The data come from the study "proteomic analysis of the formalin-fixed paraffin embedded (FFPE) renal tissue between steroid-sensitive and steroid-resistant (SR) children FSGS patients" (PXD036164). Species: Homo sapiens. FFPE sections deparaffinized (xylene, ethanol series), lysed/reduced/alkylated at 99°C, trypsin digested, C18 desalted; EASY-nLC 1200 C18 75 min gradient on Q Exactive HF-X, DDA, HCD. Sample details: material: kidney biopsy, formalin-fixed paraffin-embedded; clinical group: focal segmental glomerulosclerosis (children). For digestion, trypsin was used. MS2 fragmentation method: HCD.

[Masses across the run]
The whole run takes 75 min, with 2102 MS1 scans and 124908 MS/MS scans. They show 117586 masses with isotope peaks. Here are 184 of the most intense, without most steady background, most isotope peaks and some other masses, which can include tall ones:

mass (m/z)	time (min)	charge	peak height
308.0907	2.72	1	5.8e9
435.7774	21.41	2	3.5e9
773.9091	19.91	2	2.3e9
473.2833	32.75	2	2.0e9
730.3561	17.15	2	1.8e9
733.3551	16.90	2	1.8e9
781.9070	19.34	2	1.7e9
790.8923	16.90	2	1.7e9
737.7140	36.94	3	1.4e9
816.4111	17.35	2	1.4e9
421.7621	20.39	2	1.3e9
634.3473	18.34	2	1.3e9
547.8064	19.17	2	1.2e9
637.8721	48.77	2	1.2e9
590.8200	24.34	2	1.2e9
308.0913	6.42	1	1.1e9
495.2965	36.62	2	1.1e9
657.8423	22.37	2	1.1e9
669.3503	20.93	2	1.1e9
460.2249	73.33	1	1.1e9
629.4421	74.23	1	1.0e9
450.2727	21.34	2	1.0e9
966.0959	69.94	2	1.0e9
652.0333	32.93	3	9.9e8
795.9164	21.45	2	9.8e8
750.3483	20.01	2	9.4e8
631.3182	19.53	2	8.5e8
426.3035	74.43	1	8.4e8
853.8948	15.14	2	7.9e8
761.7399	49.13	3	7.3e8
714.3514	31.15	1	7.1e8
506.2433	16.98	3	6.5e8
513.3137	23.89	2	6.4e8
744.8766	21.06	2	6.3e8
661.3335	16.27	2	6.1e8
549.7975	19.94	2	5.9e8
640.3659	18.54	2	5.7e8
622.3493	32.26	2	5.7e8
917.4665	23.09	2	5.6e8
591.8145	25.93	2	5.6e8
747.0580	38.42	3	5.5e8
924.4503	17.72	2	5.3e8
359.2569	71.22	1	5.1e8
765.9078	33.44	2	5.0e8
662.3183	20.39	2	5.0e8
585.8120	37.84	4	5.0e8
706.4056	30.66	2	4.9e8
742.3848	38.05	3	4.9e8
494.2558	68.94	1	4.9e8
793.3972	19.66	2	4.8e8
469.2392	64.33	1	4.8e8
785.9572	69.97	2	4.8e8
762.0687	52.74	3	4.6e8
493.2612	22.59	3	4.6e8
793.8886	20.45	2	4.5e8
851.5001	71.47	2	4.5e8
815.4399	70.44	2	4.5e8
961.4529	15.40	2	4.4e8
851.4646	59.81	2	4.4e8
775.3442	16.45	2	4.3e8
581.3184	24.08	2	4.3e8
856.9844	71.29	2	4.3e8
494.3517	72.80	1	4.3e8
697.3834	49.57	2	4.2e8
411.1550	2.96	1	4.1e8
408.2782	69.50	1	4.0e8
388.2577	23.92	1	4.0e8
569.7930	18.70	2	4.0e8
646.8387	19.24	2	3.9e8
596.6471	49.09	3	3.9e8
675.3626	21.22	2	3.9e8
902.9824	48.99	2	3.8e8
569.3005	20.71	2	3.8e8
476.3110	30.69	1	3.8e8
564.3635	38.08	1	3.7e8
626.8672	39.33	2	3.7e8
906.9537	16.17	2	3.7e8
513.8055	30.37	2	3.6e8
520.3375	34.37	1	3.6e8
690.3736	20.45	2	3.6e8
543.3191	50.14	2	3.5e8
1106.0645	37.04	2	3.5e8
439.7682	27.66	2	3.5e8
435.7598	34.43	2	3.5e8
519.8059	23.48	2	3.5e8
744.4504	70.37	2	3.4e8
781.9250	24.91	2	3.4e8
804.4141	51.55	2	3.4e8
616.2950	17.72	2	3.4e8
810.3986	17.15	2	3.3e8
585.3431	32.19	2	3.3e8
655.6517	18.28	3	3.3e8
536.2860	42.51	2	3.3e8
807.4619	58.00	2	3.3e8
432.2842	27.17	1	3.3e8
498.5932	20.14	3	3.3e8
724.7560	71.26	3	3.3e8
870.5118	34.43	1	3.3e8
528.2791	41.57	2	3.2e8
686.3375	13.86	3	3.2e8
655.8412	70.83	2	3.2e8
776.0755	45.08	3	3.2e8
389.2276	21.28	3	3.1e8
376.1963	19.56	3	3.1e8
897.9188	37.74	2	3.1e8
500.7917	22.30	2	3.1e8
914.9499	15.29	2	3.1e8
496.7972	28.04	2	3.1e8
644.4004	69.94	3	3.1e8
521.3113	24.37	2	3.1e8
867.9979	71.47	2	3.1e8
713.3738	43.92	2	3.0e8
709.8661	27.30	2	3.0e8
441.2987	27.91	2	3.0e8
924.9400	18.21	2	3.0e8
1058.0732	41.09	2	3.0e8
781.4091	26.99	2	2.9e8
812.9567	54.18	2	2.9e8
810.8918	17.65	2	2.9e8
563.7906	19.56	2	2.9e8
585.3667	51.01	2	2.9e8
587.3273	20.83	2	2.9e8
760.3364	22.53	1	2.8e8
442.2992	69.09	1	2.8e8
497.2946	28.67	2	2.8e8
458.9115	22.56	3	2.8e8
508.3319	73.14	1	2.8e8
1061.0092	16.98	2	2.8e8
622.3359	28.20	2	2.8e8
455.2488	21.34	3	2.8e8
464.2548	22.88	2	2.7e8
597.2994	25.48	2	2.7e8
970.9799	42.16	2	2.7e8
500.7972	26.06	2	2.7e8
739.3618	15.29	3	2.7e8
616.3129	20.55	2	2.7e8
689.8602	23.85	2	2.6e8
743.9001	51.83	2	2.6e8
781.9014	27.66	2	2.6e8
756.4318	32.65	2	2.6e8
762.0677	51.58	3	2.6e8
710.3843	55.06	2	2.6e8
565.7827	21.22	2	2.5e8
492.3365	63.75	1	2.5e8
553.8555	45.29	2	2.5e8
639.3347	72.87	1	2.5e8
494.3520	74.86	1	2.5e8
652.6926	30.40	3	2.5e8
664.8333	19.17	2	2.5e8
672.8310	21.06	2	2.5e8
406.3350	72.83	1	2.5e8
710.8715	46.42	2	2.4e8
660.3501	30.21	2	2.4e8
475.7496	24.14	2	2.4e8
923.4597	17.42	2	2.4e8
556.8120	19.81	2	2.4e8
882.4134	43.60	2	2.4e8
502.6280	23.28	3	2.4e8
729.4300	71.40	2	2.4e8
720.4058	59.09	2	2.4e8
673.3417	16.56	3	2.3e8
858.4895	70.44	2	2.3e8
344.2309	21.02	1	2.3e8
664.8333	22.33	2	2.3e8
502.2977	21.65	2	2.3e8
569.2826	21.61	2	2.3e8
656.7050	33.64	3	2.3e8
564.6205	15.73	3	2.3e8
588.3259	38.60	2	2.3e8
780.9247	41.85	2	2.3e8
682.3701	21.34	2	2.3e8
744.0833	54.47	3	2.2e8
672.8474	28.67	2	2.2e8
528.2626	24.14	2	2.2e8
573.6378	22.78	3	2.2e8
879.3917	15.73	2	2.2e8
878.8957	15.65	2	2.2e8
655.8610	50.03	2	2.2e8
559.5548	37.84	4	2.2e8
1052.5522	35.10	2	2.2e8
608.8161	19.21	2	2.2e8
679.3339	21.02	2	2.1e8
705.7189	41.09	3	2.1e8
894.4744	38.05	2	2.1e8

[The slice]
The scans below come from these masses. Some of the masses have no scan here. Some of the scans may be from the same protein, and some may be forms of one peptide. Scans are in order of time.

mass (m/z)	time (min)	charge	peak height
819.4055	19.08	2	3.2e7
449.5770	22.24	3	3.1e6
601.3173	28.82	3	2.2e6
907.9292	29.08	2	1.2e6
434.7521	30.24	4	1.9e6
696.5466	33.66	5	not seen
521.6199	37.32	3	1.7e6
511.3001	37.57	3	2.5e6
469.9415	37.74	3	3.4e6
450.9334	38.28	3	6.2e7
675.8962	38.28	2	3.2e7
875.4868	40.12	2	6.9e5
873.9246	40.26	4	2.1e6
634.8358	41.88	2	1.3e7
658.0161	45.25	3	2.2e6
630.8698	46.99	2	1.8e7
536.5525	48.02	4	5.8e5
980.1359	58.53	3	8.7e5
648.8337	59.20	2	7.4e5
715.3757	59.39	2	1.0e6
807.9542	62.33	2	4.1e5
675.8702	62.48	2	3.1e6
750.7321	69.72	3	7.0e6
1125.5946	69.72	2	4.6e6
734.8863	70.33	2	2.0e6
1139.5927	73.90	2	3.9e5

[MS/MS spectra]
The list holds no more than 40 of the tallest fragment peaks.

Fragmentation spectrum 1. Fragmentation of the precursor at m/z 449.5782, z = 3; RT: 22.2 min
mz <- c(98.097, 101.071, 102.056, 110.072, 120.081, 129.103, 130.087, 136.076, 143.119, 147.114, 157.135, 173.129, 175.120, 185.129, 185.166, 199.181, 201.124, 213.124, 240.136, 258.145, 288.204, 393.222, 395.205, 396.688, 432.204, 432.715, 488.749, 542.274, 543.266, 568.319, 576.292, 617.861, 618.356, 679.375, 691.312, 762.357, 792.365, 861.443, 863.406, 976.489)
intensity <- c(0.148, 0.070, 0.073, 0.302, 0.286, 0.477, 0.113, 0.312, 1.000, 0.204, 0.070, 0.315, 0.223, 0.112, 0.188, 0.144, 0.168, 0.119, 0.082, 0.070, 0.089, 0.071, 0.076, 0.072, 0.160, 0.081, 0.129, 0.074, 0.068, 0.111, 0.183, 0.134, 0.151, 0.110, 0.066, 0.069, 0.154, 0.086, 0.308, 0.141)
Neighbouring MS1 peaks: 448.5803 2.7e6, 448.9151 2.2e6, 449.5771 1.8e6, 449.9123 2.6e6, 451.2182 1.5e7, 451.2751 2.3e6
Ranked matches:
- (+57.02)-LSIIATDHTYR | 70%
Source protein: Collagen alpha-1(VI) chain (COL6A1, P12109), if the peptide is right
Fragment matches: {"y1": 175.12, "y4": 576.29, "y5": 691.31, "y6": 792.37, "y6++": 396.69, "y7": 863.41, "y7++": 432.20, "y8": 976.49, "y8++": 488.75, "b2": 258.15, "b2-H2O": 240.14, "a1": 143.12, "IA-CO internal": 157.14, "SI-CO internal": 173.13, "IA internal": 185.13, "SI internal": 201.12, "immonium H": 110.07, "immonium Y": 136.08}

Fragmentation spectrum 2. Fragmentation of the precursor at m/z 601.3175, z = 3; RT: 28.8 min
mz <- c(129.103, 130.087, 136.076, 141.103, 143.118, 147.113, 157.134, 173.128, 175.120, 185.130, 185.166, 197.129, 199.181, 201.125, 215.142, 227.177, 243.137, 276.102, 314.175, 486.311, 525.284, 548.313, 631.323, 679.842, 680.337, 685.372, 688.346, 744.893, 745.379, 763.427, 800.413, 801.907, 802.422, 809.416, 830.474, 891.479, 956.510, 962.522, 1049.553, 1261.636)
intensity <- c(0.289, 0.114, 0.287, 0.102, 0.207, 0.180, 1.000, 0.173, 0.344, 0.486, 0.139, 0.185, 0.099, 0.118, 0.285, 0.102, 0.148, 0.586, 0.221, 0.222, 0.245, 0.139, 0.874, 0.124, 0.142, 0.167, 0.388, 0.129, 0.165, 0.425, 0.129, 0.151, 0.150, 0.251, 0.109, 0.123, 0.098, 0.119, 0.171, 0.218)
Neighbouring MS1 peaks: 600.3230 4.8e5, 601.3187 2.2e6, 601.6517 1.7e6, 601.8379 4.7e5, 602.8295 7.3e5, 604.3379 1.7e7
Ranked matches:
- AIEINPDSAQPYK(+14.02)WR | 85%
Source protein: Hsc70-interacting protein (ST13, P50502) (or a close relative)
Fragment matches: {"y1": 175.12, "y5": 763.43, "y6": 891.48, "y7": 962.52, "y8": 1049.55, "y8++": 525.28, "y10": 1261.64, "y10++": 631.32, "y11++": 688.35, "y12++": 744.89, "y13++": 809.42, "b2": 185.13, "b3": 314.18, "y11-NH3++": 679.84, "y13-H2O++": 800.41, "a2": 157.13, "IE-CO internal": 215.14, "IE internal": 243.14, "immonium Y": 136.08}

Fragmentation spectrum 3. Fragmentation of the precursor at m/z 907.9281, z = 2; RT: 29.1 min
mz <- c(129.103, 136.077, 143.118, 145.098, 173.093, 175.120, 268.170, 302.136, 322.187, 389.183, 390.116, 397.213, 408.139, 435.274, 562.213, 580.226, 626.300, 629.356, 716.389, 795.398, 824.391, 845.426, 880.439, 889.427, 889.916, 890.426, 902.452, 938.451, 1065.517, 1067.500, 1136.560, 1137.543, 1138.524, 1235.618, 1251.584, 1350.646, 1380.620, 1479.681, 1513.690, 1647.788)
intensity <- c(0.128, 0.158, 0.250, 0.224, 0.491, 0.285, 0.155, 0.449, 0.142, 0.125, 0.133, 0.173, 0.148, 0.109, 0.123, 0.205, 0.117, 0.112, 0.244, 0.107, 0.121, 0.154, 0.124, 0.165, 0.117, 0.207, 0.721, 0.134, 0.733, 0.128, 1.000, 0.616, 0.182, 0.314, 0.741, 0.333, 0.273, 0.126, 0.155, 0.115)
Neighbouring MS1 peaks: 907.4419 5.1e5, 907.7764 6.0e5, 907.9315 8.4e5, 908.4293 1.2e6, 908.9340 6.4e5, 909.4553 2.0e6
Ranked matches:
- TAEYDVAYGESH(+57.02)LFR | 90%
Source protein: Collagen alpha-1(VI) chain (COL6A1, P12109)
Fragment matches: {"y1": 175.12, "y2": 322.19, "y3": 435.27, "y4": 629.36, "y5": 716.39, "y6": 845.43, "y7": 902.45, "y8": 1065.52, "y9": 1136.56, "y10": 1235.62, "y11": 1350.65, "y12": 1513.69, "b2": 173.09, "b3": 302.14, "b5": 580.23, "b5-H2O": 562.21, "a2": 145.10, "EYD internal": 408.14, "immonium Y": 136.08}

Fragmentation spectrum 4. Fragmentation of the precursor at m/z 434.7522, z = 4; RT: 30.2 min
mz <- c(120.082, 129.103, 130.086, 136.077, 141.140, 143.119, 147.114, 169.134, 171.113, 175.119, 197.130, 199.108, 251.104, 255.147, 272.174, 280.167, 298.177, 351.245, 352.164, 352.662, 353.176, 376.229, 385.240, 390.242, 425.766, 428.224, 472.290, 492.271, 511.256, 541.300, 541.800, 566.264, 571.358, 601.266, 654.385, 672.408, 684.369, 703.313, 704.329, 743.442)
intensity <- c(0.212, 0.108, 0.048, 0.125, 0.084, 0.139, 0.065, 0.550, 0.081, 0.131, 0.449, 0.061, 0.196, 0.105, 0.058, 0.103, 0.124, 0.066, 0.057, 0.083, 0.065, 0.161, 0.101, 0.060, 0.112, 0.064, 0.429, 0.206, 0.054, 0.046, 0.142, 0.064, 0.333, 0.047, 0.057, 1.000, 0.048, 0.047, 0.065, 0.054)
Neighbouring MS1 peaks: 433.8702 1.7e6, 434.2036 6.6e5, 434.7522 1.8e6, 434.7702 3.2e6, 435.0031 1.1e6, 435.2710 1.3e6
Ranked matches:
- GLEQLLVGGSHLK(+14.02)ENK | 25%
- GLEQLLVGGSHLKE(+14.02)NK | 10%
Localization is not certain.
Source protein: Collagen alpha-1(VI) chain (COL6A1, P12109), if the peptide is right
Fragment matches for the first candidate: {"y1": 147.11, "y9++": 492.27, "y10++": 541.80, "b2": 171.11, "b5": 541.30, "b6": 654.39, "y1-H2O": 129.10, "y1-NH3": 130.09, "a2": 143.12}

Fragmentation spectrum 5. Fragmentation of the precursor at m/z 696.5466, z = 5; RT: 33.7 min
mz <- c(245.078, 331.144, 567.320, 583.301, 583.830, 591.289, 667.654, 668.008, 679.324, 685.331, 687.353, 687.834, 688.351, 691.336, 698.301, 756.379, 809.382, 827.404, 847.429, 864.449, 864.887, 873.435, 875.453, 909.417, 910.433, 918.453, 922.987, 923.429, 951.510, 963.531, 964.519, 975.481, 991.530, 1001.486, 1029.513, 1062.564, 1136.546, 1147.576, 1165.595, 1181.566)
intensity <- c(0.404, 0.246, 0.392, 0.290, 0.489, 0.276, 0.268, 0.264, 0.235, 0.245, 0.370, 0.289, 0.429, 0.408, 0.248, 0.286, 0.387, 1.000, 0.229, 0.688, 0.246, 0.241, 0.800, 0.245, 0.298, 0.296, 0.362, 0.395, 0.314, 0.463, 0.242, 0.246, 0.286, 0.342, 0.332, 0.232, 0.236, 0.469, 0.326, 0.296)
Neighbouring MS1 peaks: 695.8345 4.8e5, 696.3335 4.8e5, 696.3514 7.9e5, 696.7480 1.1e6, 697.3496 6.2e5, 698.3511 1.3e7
Ranked matches:
- DELVK(+14.02)FEPGQSYAGVVQYSHSQM(+15.99)QEHVSLR | 25%
- DELVKFE(+14.02)PGQSYAGVVQYSHSQM(+15.99)QEHVSLR | 10%
Localization is not certain.
Source protein: Collagen alpha-1(VI) chain (COL6A1, P12109), if the peptide is right
Fragment matches for the first candidate: {"y13++": 809.38, "y17+++": 667.65, "y18+++": 691.34, "b2": 245.08, "b7": 875.45, "b9": 1029.51, "y14-NH3++": 864.89}

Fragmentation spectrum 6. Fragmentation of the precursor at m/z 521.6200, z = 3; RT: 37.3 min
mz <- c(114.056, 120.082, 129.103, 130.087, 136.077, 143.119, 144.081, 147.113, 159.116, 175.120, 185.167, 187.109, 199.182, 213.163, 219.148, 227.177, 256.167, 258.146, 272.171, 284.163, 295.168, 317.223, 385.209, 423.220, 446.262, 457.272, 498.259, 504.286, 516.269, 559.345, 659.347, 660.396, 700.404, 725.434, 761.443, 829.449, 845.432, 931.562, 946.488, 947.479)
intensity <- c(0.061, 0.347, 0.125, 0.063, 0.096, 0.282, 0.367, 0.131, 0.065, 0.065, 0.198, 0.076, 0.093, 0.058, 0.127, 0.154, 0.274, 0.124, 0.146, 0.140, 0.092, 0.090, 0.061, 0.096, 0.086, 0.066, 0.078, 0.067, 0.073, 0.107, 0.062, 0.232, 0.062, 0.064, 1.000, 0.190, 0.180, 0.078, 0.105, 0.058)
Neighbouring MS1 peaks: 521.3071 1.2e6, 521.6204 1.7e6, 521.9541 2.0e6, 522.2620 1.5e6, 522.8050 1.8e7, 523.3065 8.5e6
Ranked matches:
- VFSVAITPD(-18.01)HLEPR | 25%
- VFSVAITPDHLE(-18.01)PR | 10%
Localization is not certain.
Source protein: Collagen alpha-1(VI) chain (COL6A1, P12109), if the peptide is right
Fragment matches for the first candidate: {"y1": 175.12, "y2": 272.17, "y7": 845.43, "y7++": 423.22, "y8": 946.49, "b5": 504.29, "b7-H2O": 700.40, "b10-H2O++": 516.27, "a2": 219.15, "SVA internal": 258.15, "immonium F": 120.08}

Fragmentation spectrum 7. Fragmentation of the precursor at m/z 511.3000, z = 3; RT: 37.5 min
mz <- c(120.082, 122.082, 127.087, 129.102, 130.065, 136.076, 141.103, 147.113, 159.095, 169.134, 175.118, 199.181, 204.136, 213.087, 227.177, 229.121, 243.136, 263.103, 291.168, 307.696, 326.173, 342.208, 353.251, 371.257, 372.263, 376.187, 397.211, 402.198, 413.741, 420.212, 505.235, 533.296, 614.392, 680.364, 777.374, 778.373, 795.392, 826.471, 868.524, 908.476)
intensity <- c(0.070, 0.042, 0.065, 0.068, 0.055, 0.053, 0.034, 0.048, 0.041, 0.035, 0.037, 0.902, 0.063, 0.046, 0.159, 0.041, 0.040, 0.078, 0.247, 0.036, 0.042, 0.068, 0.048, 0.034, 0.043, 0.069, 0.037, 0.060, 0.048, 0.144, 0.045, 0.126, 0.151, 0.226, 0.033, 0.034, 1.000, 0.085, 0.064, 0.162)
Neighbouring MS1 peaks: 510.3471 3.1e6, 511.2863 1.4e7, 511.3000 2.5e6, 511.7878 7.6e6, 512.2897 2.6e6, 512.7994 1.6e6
Ranked matches:
- APLDIPVPDPVK(+14.02)EK | 30%
- APLDIPVPDPVKE(+14.02)K | 10%
Localization is not certain.
Source protein: Proteasome activator complex subunit 1 (PSME1, Q06323), if the peptide is right
Fragment matches for the first candidate: {"y1": 147.11, "y5": 614.39, "y5++": 307.70, "y7": 826.47, "y7++": 413.74, "b4": 397.21, "y1-H2O": 129.10, "y2-NH3++": 130.07, "a2": 141.10}

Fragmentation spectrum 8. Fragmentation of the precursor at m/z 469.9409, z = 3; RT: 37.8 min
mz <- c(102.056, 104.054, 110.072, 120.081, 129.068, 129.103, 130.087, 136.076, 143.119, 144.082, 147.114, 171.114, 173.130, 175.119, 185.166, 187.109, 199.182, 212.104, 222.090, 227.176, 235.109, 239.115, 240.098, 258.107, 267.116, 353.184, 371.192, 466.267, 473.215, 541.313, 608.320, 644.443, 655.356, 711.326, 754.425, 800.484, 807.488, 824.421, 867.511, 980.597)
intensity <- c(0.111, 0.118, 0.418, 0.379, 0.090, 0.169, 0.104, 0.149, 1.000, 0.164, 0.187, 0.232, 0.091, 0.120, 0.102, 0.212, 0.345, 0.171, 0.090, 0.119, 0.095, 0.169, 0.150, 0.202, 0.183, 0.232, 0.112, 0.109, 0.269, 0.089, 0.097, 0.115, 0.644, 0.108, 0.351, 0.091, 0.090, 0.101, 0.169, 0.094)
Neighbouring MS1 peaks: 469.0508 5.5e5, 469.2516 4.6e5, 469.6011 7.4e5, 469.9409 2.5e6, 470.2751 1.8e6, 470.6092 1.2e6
Ranked matches:
- GLEQLLVGGSH(+57.02)LK | 70%
Source protein: Collagen alpha-1(VI) chain (COL6A1, P12109), if the peptide is right
Fragment matches: {"y1": 147.11, "y4": 541.31, "y6": 655.36, "y7": 754.43, "y8": 867.51, "y9": 980.60, "b2": 171.11, "y1-H2O": 129.10, "y1-NH3": 130.09, "a2": 143.12, "LL-CO internal": 199.18, "LL internal": 227.18, "LEQ-H2O internal": 353.18, "LEQ internal": 371.19, "immonium E": 102.06, "immonium H": 110.07}

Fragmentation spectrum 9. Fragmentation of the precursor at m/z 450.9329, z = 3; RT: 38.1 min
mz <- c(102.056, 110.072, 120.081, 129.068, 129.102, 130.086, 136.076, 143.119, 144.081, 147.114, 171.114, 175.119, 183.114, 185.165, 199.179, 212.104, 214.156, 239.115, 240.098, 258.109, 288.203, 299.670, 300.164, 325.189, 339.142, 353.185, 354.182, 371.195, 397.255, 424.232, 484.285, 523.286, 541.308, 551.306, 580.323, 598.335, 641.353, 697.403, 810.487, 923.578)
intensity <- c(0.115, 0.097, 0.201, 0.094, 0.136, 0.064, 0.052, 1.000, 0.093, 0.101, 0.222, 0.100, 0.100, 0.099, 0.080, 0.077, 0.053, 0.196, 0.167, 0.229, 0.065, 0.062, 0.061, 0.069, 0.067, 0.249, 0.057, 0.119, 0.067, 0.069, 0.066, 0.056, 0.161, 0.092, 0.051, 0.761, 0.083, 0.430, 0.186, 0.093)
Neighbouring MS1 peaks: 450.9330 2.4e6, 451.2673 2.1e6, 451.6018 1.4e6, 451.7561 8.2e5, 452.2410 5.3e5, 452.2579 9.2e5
Ranked matches:
- GLEQLLVGGSHLK | 99%
Source protein: Collagen alpha-1(VI) chain (COL6A1, P12109)
Fragment matches: {"y1": 147.11, "y3": 397.26, "y4": 484.29, "y6": 598.34, "y6++": 299.67, "y7": 697.40, "y9": 923.58, "b2": 171.11, "b5": 541.31, "b8": 810.49, "y1-H2O": 129.10, "y1-NH3": 130.09, "y6-H2O": 580.32, "b5-H2O": 523.29, "a2": 143.12, "EQ-H2O internal": 240.10, "EQ internal": 258.11, "GGSH internal": 339.14, "LEQ-H2O internal": 353.19, "LEQ internal": 371.20, "immonium E": 102.06, "immonium H": 110.07}

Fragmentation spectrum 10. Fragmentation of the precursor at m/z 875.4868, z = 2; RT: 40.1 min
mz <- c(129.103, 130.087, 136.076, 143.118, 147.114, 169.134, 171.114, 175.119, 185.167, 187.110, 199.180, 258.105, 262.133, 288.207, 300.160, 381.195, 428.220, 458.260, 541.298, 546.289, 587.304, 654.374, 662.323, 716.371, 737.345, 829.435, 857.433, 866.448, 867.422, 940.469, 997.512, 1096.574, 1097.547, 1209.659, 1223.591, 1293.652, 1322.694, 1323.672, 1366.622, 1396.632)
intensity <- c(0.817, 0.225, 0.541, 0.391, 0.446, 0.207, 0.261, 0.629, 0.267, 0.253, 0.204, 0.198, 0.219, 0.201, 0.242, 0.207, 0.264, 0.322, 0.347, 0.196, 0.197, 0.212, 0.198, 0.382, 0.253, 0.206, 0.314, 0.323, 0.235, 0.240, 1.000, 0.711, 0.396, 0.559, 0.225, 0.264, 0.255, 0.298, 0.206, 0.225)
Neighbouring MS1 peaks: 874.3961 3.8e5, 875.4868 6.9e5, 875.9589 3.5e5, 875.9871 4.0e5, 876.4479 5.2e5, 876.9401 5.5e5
Relative to scan 9, the neutral mass is about 399.18 Da heavier. Shared peaks include scan 9's b2, b5 and y1. Shifted by that mass: that scan's y6 to 997.51 (y9 here), y7 to 1096.57 (y10 here).
Ranked matches:
- GLEQLLVGGSHLK(+27.99)ENK | 80%
Source protein: Collagen alpha-1(VI) chain (COL6A1, P12109), if the peptide is right
Fragment matches: {"y1": 147.11, "y4": 546.29, "y8": 940.47, "y9": 997.51, "y10": 1096.57, "y11": 1209.66, "b2": 171.11, "b3": 300.16, "b4": 428.22, "b5": 541.30, "b6": 654.37, "y1-H2O": 129.10, "y1-NH3": 130.09, "y7-NH3": 866.45, "a2": 143.12}

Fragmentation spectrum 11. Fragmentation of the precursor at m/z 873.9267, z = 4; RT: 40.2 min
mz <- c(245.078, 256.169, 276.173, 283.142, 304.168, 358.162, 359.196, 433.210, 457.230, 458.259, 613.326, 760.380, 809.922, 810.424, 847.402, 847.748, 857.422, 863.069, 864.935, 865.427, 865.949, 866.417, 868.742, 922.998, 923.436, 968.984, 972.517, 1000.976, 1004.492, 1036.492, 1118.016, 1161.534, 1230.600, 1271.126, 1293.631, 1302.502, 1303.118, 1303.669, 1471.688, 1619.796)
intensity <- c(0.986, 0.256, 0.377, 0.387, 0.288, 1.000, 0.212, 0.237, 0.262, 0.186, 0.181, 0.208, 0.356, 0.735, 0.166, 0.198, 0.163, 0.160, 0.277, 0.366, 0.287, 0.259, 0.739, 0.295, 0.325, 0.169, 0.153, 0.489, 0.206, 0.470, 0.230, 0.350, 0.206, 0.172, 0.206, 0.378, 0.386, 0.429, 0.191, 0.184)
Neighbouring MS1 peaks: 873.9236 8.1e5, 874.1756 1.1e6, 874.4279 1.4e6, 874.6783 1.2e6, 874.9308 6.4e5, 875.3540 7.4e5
Ranked matches:
- DELVK(+27.99)FEPGQSYAGVVQYSHSQM(+15.99)QEHVSLR | 40%
Source protein: Collagen alpha-1(VI) chain (COL6A1, P12109), if the peptide is right
Fragment matches: {"y10": 1230.60, "y17++": 1000.98, "y18++": 1036.49, "y19++": 1118.02, "y20++": 1161.53, "y23+++": 868.74, "b2": 245.08, "b3": 358.16, "b4": 457.23, "b5": 613.33, "b6": 760.38, "y17-CH4SO++": 968.98, "y18-CH4SO++": 1004.49, "y23-H2O++": 1293.63, "b16-H2O++": 865.43}

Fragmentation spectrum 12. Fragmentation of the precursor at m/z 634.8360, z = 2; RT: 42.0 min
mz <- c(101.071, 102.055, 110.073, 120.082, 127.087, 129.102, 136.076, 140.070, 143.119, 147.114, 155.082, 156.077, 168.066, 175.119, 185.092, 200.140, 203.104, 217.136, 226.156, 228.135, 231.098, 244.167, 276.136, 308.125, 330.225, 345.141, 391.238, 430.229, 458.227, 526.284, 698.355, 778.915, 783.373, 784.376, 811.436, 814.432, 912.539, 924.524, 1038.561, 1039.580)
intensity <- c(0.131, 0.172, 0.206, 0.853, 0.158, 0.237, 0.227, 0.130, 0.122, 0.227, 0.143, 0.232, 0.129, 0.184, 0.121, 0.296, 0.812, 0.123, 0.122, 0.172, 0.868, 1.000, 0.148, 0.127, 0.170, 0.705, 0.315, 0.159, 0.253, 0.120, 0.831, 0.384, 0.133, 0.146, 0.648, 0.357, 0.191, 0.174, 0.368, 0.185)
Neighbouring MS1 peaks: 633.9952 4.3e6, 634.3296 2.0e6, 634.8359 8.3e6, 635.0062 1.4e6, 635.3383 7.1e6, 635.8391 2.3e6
Ranked matches:
- TENLLGSYFPK | 99%
Source protein: Proteasome activator complex subunit 1 (PSME1, Q06323)
Fragment matches: {"y1": 147.11, "y2": 244.17, "y3": 391.24, "y6": 698.36, "y7": 811.44, "y8": 924.52, "y9": 1038.56, "b2": 231.10, "b3": 345.14, "b4": 458.23, "y1-H2O": 129.10, "y2-H2O": 226.16, "a2": 203.10, "a4": 430.23, "NL-CO internal": 200.14, "NL internal": 228.14, "GSY internal": 308.13, "immonium E": 102.06, "immonium F": 120.08, "immonium Y": 136.08}

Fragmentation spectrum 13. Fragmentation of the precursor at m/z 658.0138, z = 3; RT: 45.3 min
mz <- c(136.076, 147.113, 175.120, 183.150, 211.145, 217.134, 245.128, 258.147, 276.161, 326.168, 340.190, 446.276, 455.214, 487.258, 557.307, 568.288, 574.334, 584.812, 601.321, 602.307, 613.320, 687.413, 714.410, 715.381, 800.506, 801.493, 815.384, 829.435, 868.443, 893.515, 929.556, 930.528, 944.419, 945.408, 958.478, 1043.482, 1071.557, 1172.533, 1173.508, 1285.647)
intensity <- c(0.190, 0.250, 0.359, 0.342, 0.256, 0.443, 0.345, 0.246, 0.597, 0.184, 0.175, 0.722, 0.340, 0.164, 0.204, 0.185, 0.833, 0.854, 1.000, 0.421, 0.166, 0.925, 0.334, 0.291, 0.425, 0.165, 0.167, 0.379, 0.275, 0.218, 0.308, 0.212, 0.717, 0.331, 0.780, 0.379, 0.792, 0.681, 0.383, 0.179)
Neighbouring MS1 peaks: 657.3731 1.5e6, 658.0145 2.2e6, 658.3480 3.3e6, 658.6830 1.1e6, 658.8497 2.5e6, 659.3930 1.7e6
Ranked matches:
- AGALHYSDEVEIIQGLTR | 99%
Source protein: Collagen alpha-1(VI) chain (COL6A1, P12109)
Fragment matches: {"y1": 175.12, "y4": 446.28, "y5": 574.33, "y6": 687.41, "y7": 800.51, "y8": 929.56, "b6": 613.32, "b8": 815.38, "b9": 944.42, "b10": 1043.48, "b11": 1172.53, "y5-NH3": 557.31, "immonium Y": 136.08}

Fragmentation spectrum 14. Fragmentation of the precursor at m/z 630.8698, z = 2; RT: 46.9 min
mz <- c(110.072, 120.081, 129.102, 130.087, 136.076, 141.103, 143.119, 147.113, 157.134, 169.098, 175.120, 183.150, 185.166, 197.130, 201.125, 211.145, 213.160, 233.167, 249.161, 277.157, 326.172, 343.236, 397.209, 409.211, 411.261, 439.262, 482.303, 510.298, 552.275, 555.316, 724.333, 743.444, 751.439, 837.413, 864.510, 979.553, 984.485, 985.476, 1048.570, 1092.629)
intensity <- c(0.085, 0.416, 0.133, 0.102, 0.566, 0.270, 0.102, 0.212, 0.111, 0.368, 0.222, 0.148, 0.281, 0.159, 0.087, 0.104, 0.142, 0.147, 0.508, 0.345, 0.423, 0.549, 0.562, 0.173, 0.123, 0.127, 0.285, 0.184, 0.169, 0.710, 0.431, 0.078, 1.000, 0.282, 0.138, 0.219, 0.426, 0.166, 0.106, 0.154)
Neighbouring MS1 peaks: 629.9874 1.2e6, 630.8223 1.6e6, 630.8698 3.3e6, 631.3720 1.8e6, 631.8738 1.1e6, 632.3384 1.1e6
Ranked matches:
- APLDIPVPDPVK | 99%
Source protein: Proteasome activator complex subunit 1 (PSME1, Q06323)
Fragment matches: {"y1": 147.11, "y3": 343.24, "y5": 555.32, "y7": 751.44, "y9": 979.55, "y10": 1092.63, "b2": 169.10, "b4": 397.21, "b5": 510.30, "y1-H2O": 129.10, "y1-NH3": 130.09, "a2": 141.10, "a5": 482.30, "PL-CO internal": 183.15, "PV internal": 197.13, "PL internal": 211.15, "PLD internal": 326.17, "PVPD internal": 409.21}

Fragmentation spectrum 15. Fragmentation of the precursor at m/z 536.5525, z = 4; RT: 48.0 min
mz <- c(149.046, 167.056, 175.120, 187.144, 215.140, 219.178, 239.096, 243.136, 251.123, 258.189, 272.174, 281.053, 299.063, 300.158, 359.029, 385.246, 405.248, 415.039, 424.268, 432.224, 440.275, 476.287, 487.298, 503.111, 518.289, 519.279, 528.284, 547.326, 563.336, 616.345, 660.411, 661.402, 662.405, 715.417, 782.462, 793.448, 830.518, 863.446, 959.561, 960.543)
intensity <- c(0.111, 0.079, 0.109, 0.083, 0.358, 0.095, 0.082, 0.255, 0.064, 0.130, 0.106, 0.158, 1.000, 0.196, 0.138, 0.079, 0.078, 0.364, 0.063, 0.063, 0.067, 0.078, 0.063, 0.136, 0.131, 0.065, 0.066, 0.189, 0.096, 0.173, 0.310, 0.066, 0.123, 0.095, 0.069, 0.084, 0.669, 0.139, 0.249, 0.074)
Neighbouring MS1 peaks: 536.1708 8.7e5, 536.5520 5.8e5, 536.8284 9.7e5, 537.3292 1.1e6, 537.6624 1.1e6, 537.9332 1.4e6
Ranked matches:
- (+27.99)-HLGVKVFSVAITPDHLEPR | 25%
- HLGVK(+27.99)VFSVAITPDHLEPR | 15%
Localization is not certain.
Source protein: Collagen alpha-1(VI) chain (COL6A1, P12109), if the peptide is right
Fragment matches for the first candidate: {"y1": 175.12, "y2": 272.17, "y7": 863.45, "y7++": 432.22, "b5": 563.34, "b6": 662.41}

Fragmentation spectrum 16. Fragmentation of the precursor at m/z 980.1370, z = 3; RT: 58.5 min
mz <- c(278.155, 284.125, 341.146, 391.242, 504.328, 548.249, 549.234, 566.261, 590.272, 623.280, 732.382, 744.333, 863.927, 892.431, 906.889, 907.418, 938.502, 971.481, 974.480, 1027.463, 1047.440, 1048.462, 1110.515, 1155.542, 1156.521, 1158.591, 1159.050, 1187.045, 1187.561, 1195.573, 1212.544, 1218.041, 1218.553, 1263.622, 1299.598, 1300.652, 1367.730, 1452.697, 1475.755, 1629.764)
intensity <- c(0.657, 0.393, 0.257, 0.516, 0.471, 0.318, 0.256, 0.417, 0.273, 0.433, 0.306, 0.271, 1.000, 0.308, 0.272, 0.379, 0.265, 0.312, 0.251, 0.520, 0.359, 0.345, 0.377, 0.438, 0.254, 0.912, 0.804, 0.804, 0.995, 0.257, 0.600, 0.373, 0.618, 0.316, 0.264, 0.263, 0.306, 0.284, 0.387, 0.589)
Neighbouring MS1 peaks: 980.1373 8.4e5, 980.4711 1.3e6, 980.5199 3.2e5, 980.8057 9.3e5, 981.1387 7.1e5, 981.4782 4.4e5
Ranked matches:
- GPEGPQGPP(+15.99)GHQGPPGPDEC(+57.02)EILDIIMK | 35%
Source protein: Collagen alpha-1(VI) chain (COL6A1, P12109), if the peptide is right
Fragment matches: {"y2": 278.16, "y3": 391.24, "y4": 504.33, "y10": 1263.62, "y14": 1629.76, "y15++": 863.93, "y16++": 892.43, "b3": 284.13, "b4": 341.15, "b6": 566.26, "b7": 623.28, "b11": 1027.46, "b13": 1212.54, "b21++": 1047.44, "b24++": 1218.04, "b6-H2O": 548.25, "b6-NH3": 549.23, "PP(+15.99)GHQG internal": 590.27}

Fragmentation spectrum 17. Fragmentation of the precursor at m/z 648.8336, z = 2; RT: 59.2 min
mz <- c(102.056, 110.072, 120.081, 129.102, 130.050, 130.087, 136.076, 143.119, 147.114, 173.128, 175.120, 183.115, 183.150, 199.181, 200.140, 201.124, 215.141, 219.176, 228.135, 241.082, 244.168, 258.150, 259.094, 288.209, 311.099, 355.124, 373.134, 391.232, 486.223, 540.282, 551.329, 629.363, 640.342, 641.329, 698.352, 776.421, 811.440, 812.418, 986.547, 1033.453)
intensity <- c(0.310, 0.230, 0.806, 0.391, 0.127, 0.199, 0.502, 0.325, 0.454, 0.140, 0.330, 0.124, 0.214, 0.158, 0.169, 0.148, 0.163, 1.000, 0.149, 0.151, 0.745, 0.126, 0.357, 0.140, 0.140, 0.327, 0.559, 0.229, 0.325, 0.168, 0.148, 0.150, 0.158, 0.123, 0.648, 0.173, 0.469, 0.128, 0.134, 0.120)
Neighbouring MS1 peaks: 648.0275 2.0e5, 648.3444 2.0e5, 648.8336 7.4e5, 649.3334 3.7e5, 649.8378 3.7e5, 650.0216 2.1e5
Relative to scan 12, the neutral mass is about 28.00 Da heavier. Shared peaks include scan 12's y1, y2, y3, y6 and y7. Shifted by that mass: scan 12's b2 to 259.09, b3 to 373.13, b4 to 486.22.
Ranked matches:
- (+27.99)-TENLLGSYFPK | 90%
Source protein: Proteasome activator complex subunit 1 (PSME1, Q06323)
Fragment matches: {"y1": 147.11, "y2": 244.17, "y3": 391.23, "y5": 641.33, "y6": 698.35, "y7": 811.44, "b1": 130.05, "b2": 259.09, "b3": 373.13, "b4": 486.22, "y1-H2O": 129.10, "y1-NH3": 130.09, "b2-H2O": 241.08, "b3-H2O": 355.12, "a1": 102.06, "NL-CO internal": 200.14, "NL internal": 228.14, "immonium F": 120.08, "immonium Y": 136.08}

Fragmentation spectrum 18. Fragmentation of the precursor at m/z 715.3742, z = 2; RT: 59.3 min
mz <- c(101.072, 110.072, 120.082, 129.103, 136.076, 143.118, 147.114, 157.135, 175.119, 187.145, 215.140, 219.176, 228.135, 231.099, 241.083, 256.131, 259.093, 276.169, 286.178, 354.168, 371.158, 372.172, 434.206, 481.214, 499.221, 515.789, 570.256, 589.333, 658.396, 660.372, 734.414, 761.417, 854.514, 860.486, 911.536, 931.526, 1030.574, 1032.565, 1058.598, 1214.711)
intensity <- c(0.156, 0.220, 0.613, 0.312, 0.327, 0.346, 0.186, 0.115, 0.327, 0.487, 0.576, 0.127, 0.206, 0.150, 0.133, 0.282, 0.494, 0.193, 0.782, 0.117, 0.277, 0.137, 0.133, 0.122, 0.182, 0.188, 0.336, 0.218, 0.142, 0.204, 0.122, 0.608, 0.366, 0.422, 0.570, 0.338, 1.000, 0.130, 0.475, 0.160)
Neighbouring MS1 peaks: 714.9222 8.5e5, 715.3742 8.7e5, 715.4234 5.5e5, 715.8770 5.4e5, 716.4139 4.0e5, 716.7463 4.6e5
Ranked matches:
- (+27.99)-NIDQAVTAALETR | 85%
Source protein: Glutathione hydrolase 1 proenzyme (GGT1, P19440) (or a close relative)
Fragment matches: {"y1": 175.12, "y2": 276.17, "y5": 589.33, "y6": 660.37, "y7": 761.42, "y8": 860.49, "y9": 931.53, "b2": 256.13, "b3": 371.16, "b4": 499.22, "b5": 570.26, "b4-H2O": 481.21, "a2": 228.14, "immonium Q": 101.07}

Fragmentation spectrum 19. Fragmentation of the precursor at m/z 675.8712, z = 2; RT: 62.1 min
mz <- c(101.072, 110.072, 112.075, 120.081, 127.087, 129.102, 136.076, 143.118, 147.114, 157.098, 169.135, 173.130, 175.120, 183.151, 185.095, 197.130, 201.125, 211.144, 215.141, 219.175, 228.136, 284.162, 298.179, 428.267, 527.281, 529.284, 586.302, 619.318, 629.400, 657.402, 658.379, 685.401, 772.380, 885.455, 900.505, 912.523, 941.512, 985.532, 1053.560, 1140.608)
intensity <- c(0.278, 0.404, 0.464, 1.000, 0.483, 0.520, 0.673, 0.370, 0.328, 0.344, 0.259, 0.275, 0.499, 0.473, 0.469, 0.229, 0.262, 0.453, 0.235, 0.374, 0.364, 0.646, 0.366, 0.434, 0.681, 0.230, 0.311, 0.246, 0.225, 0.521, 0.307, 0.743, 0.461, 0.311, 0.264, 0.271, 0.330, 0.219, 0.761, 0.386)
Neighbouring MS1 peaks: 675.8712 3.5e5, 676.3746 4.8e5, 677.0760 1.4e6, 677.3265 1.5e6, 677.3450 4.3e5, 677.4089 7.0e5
Ranked matches: unknown

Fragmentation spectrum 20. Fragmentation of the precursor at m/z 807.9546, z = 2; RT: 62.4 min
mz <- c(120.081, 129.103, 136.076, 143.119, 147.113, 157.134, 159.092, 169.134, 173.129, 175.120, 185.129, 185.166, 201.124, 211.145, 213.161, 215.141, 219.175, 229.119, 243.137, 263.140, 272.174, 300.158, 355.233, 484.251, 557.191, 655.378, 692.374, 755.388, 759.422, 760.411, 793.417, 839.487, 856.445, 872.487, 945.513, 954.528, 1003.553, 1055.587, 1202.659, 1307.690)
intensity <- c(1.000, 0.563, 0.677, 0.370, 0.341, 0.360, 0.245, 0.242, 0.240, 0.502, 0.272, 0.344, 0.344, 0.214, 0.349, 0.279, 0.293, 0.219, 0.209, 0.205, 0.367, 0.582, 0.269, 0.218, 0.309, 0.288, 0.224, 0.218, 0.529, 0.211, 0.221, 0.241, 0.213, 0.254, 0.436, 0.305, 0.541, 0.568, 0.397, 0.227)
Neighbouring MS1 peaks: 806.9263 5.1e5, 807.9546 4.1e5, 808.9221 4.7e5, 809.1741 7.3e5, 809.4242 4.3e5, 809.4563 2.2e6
Ranked matches:
- AIDLFTDAIK(+27.99)LNPR | 85%
Source protein: Hsc70-interacting protein (ST13, P50502) (or a close relative)
Fragment matches: {"y1": 175.12, "y2": 272.17, "y8": 954.53, "y9": 1055.59, "y10": 1202.66, "b2": 185.13, "b3": 300.16, "a2": 157.13, "immonium F": 120.08}

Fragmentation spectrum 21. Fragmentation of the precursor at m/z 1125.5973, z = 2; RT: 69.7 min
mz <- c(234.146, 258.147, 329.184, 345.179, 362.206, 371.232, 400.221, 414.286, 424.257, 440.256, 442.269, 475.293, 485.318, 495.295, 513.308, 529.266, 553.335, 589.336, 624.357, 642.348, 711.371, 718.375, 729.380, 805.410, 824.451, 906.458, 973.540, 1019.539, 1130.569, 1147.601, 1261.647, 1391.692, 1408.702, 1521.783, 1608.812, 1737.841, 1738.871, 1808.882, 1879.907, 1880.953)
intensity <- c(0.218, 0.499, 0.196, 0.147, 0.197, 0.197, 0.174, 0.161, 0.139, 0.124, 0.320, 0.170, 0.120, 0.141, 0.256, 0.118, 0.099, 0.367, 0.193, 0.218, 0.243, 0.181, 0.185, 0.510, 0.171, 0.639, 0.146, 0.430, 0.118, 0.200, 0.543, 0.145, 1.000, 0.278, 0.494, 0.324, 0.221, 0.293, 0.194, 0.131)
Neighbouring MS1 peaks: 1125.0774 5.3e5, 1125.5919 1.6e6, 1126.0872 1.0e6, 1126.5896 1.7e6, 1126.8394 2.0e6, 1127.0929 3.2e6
Ranked matches:
- SGILAAESIFNQLTSENLQSK | 99%
Source protein: Electron transfer flavoprotein-ubiquinone oxidoreductase, mitochondrial (ETFDH, Q16134)
Fragment matches: {"y2": 234.15, "y3": 362.21, "y4": 475.29, "y5": 589.34, "y6": 718.38, "y7": 805.41, "y8": 906.46, "y9": 1019.54, "y10": 1147.60, "y11": 1261.65, "y12": 1408.70, "y13": 1521.78, "y14": 1608.81, "y16": 1808.88, "b3": 258.15, "b4": 371.23, "b5": 442.27, "b6": 513.31, "b7": 642.35, "b8": 729.38, "y3-NH3": 345.18, "y10-NH3": 1130.57, "y12-NH3": 1391.69, "b5-H2O": 424.26, "b6-H2O": 495.30, "b8-H2O": 711.37, "b9-H2O": 824.45, "LQS internal": 329.18}

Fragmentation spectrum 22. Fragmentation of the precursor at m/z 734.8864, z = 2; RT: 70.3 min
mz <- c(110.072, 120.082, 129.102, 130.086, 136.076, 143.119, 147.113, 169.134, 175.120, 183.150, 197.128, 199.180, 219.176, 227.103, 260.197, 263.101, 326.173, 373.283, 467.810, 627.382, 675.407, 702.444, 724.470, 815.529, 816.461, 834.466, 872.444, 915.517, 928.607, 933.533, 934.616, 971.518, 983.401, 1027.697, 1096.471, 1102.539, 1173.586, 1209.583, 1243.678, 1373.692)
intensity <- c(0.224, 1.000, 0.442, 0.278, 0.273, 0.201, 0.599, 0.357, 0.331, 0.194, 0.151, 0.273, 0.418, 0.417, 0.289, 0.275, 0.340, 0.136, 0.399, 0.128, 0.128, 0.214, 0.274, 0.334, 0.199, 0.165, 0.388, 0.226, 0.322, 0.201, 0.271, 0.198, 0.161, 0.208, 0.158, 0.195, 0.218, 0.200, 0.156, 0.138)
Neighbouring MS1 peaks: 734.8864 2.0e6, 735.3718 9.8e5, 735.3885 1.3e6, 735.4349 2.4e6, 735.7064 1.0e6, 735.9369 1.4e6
Ranked matches:
- C(+39.99)EFDPLHTLLLK | 70%
Source protein: Cordon-bleu protein-like 1 (COBLL1, Q53SF7), if the peptide is right
Fragment matches: {"y1": 147.11, "y2": 260.20, "y3": 373.28, "y6": 724.47, "y8": 934.62, "y8++": 467.81, "b8": 983.40, "b9": 1096.47, "b10": 1209.58, "y1-H2O": 129.10, "y1-NH3": 130.09, "DPL internal": 326.17, "immonium H": 110.07, "immonium F": 120.08}

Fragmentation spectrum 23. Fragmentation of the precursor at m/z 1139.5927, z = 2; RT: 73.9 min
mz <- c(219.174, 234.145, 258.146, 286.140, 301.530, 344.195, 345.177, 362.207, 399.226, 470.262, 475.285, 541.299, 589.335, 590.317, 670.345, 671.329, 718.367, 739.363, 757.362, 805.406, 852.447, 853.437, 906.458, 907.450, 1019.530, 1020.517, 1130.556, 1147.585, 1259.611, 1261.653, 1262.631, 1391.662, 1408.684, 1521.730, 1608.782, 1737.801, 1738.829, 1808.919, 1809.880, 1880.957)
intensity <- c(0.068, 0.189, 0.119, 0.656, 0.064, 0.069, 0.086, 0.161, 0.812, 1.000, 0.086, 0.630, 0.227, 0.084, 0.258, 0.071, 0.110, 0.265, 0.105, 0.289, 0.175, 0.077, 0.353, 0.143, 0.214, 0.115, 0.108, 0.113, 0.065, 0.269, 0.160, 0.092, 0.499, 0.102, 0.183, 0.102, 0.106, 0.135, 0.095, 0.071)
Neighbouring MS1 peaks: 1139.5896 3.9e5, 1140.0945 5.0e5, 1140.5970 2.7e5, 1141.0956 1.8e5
Relative to scan 21, the neutral mass is about 27.99 Da heavier. Recurring here: scan 21's y6, y7, y8, y9, y10, y11, y12 and y16. Shifted by that mass: that scan's b3 to 286.14, b4 to 399.23, b5 to 470.26, b6 to 541.30, b7 to 670.35.
Ranked matches:
- (+27.99)-SGILAAESIFNQLTSENLQSK | 90%
Source protein: Electron transfer flavoprotein-ubiquinone oxidoreductase, mitochondrial (ETFDH, Q16134)
Fragment matches: {"y2": 234.15, "y3": 362.21, "y4": 475.29, "y5": 589.34, "y6": 718.37, "y7": 805.41, "y8": 906.46, "y9": 1019.53, "y10": 1147.59, "y11": 1261.65, "y12": 1408.68, "y16": 1808.92, "b3": 286.14, "b4": 399.23, "b5": 470.26, "b6": 541.30, "b7": 670.35, "b8": 757.36, "b12": 1259.61, "y3-H2O": 344.20, "y3-NH3": 345.18, "y12-NH3": 1391.66, "b8-H2O": 739.36, "b9-H2O": 852.45, "a3": 258.15, "prec-H2O++": 1130.56}

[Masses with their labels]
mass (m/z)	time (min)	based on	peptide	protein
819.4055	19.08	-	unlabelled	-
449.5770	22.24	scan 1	(+57.02)-LSIIATDHTYR (uncertain)	COL6A1, if the peptide is right
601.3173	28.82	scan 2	AIEINPDSAQPYK(+14.02)WR	ST13 (or a close relative)
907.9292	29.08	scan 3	TAEYDVAYGESH(+57.02)LFR	COL6A1
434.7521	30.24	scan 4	GLEQLLVGGSHLK(+14.02)ENK (only a guess)	COL6A1, if the peptide is right
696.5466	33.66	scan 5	DELVK(+14.02)FEPGQSYAGVVQYSHSQM(+15.99)QEHVSLR (only a guess)	COL6A1, if the peptide is right
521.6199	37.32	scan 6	VFSVAITPD(-18.01)HLEPR (only a guess)	COL6A1, if the peptide is right
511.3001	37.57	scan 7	APLDIPVPDPVK(+14.02)EK (only a guess)	PSME1, if the peptide is right
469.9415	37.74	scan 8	GLEQLLVGGSH(+57.02)LK (uncertain)	COL6A1, if the peptide is right
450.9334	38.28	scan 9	GLEQLLVGGSHLK	COL6A1
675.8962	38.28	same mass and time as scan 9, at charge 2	GLEQLLVGGSHLK	COL6A1
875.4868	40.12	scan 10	GLEQLLVGGSHLK(+27.99)ENK (uncertain)	COL6A1, if the peptide is right
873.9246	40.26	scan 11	DELVK(+27.99)FEPGQSYAGVVQYSHSQM(+15.99)QEHVSLR (only a guess)	COL6A1, if the peptide is right
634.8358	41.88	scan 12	TENLLGSYFPK	PSME1
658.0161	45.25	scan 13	AGALHYSDEVEIIQGLTR	COL6A1
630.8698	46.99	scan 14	APLDIPVPDPVK	PSME1
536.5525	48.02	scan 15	(+27.99)-HLGVKVFSVAITPDHLEPR (only a guess)	COL6A1, if the peptide is right
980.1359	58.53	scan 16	GPEGPQGPP(+15.99)GHQGPPGPDEC(+57.02)EILDIIMK (only a guess)	COL6A1, if the peptide is right
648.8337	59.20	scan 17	(+27.99)-TENLLGSYFPK	PSME1
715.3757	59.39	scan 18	(+27.99)-NIDQAVTAALETR	GGT1 (or a close relative)
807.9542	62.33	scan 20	AIDLFTDAIK(+27.99)LNPR	ST13 (or a close relative)
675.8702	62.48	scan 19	unlabelled	-
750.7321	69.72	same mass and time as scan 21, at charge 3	SGILAAESIFNQLTSENLQSK	ETFDH
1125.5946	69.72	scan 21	SGILAAESIFNQLTSENLQSK	ETFDH
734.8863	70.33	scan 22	C(+39.99)EFDPLHTLLLK (uncertain)	COBLL1, if the peptide is right
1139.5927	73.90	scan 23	(+27.99)-SGILAAESIFNQLTSENLQSK	ETFDH

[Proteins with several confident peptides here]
- Scans 2 and 20: 2 peptides of Hsc70-interacting protein (ST13, P50502). These scans cover residues 133-146 and 174-188 of its 369 residues. Each could also come from a close relative.
- Scans 3, 9 and 13: 3 peptides of Collagen alpha-1(VI) chain (COL6A1, P12109). These scans cover residues 88-105, 136-148 and 991-1005 of its 1028 residues. Scans 1, 4, 5, 6, 8, 10, 11, 15 and 16 may belong here too.
- Scans 12, 14 and 17: 2 peptides of Proteasome activator complex subunit 1 (PSME1, Q06323). These scans cover residues 25-35 and 59-70 of its 249 residues. Scan 7 may belong here too.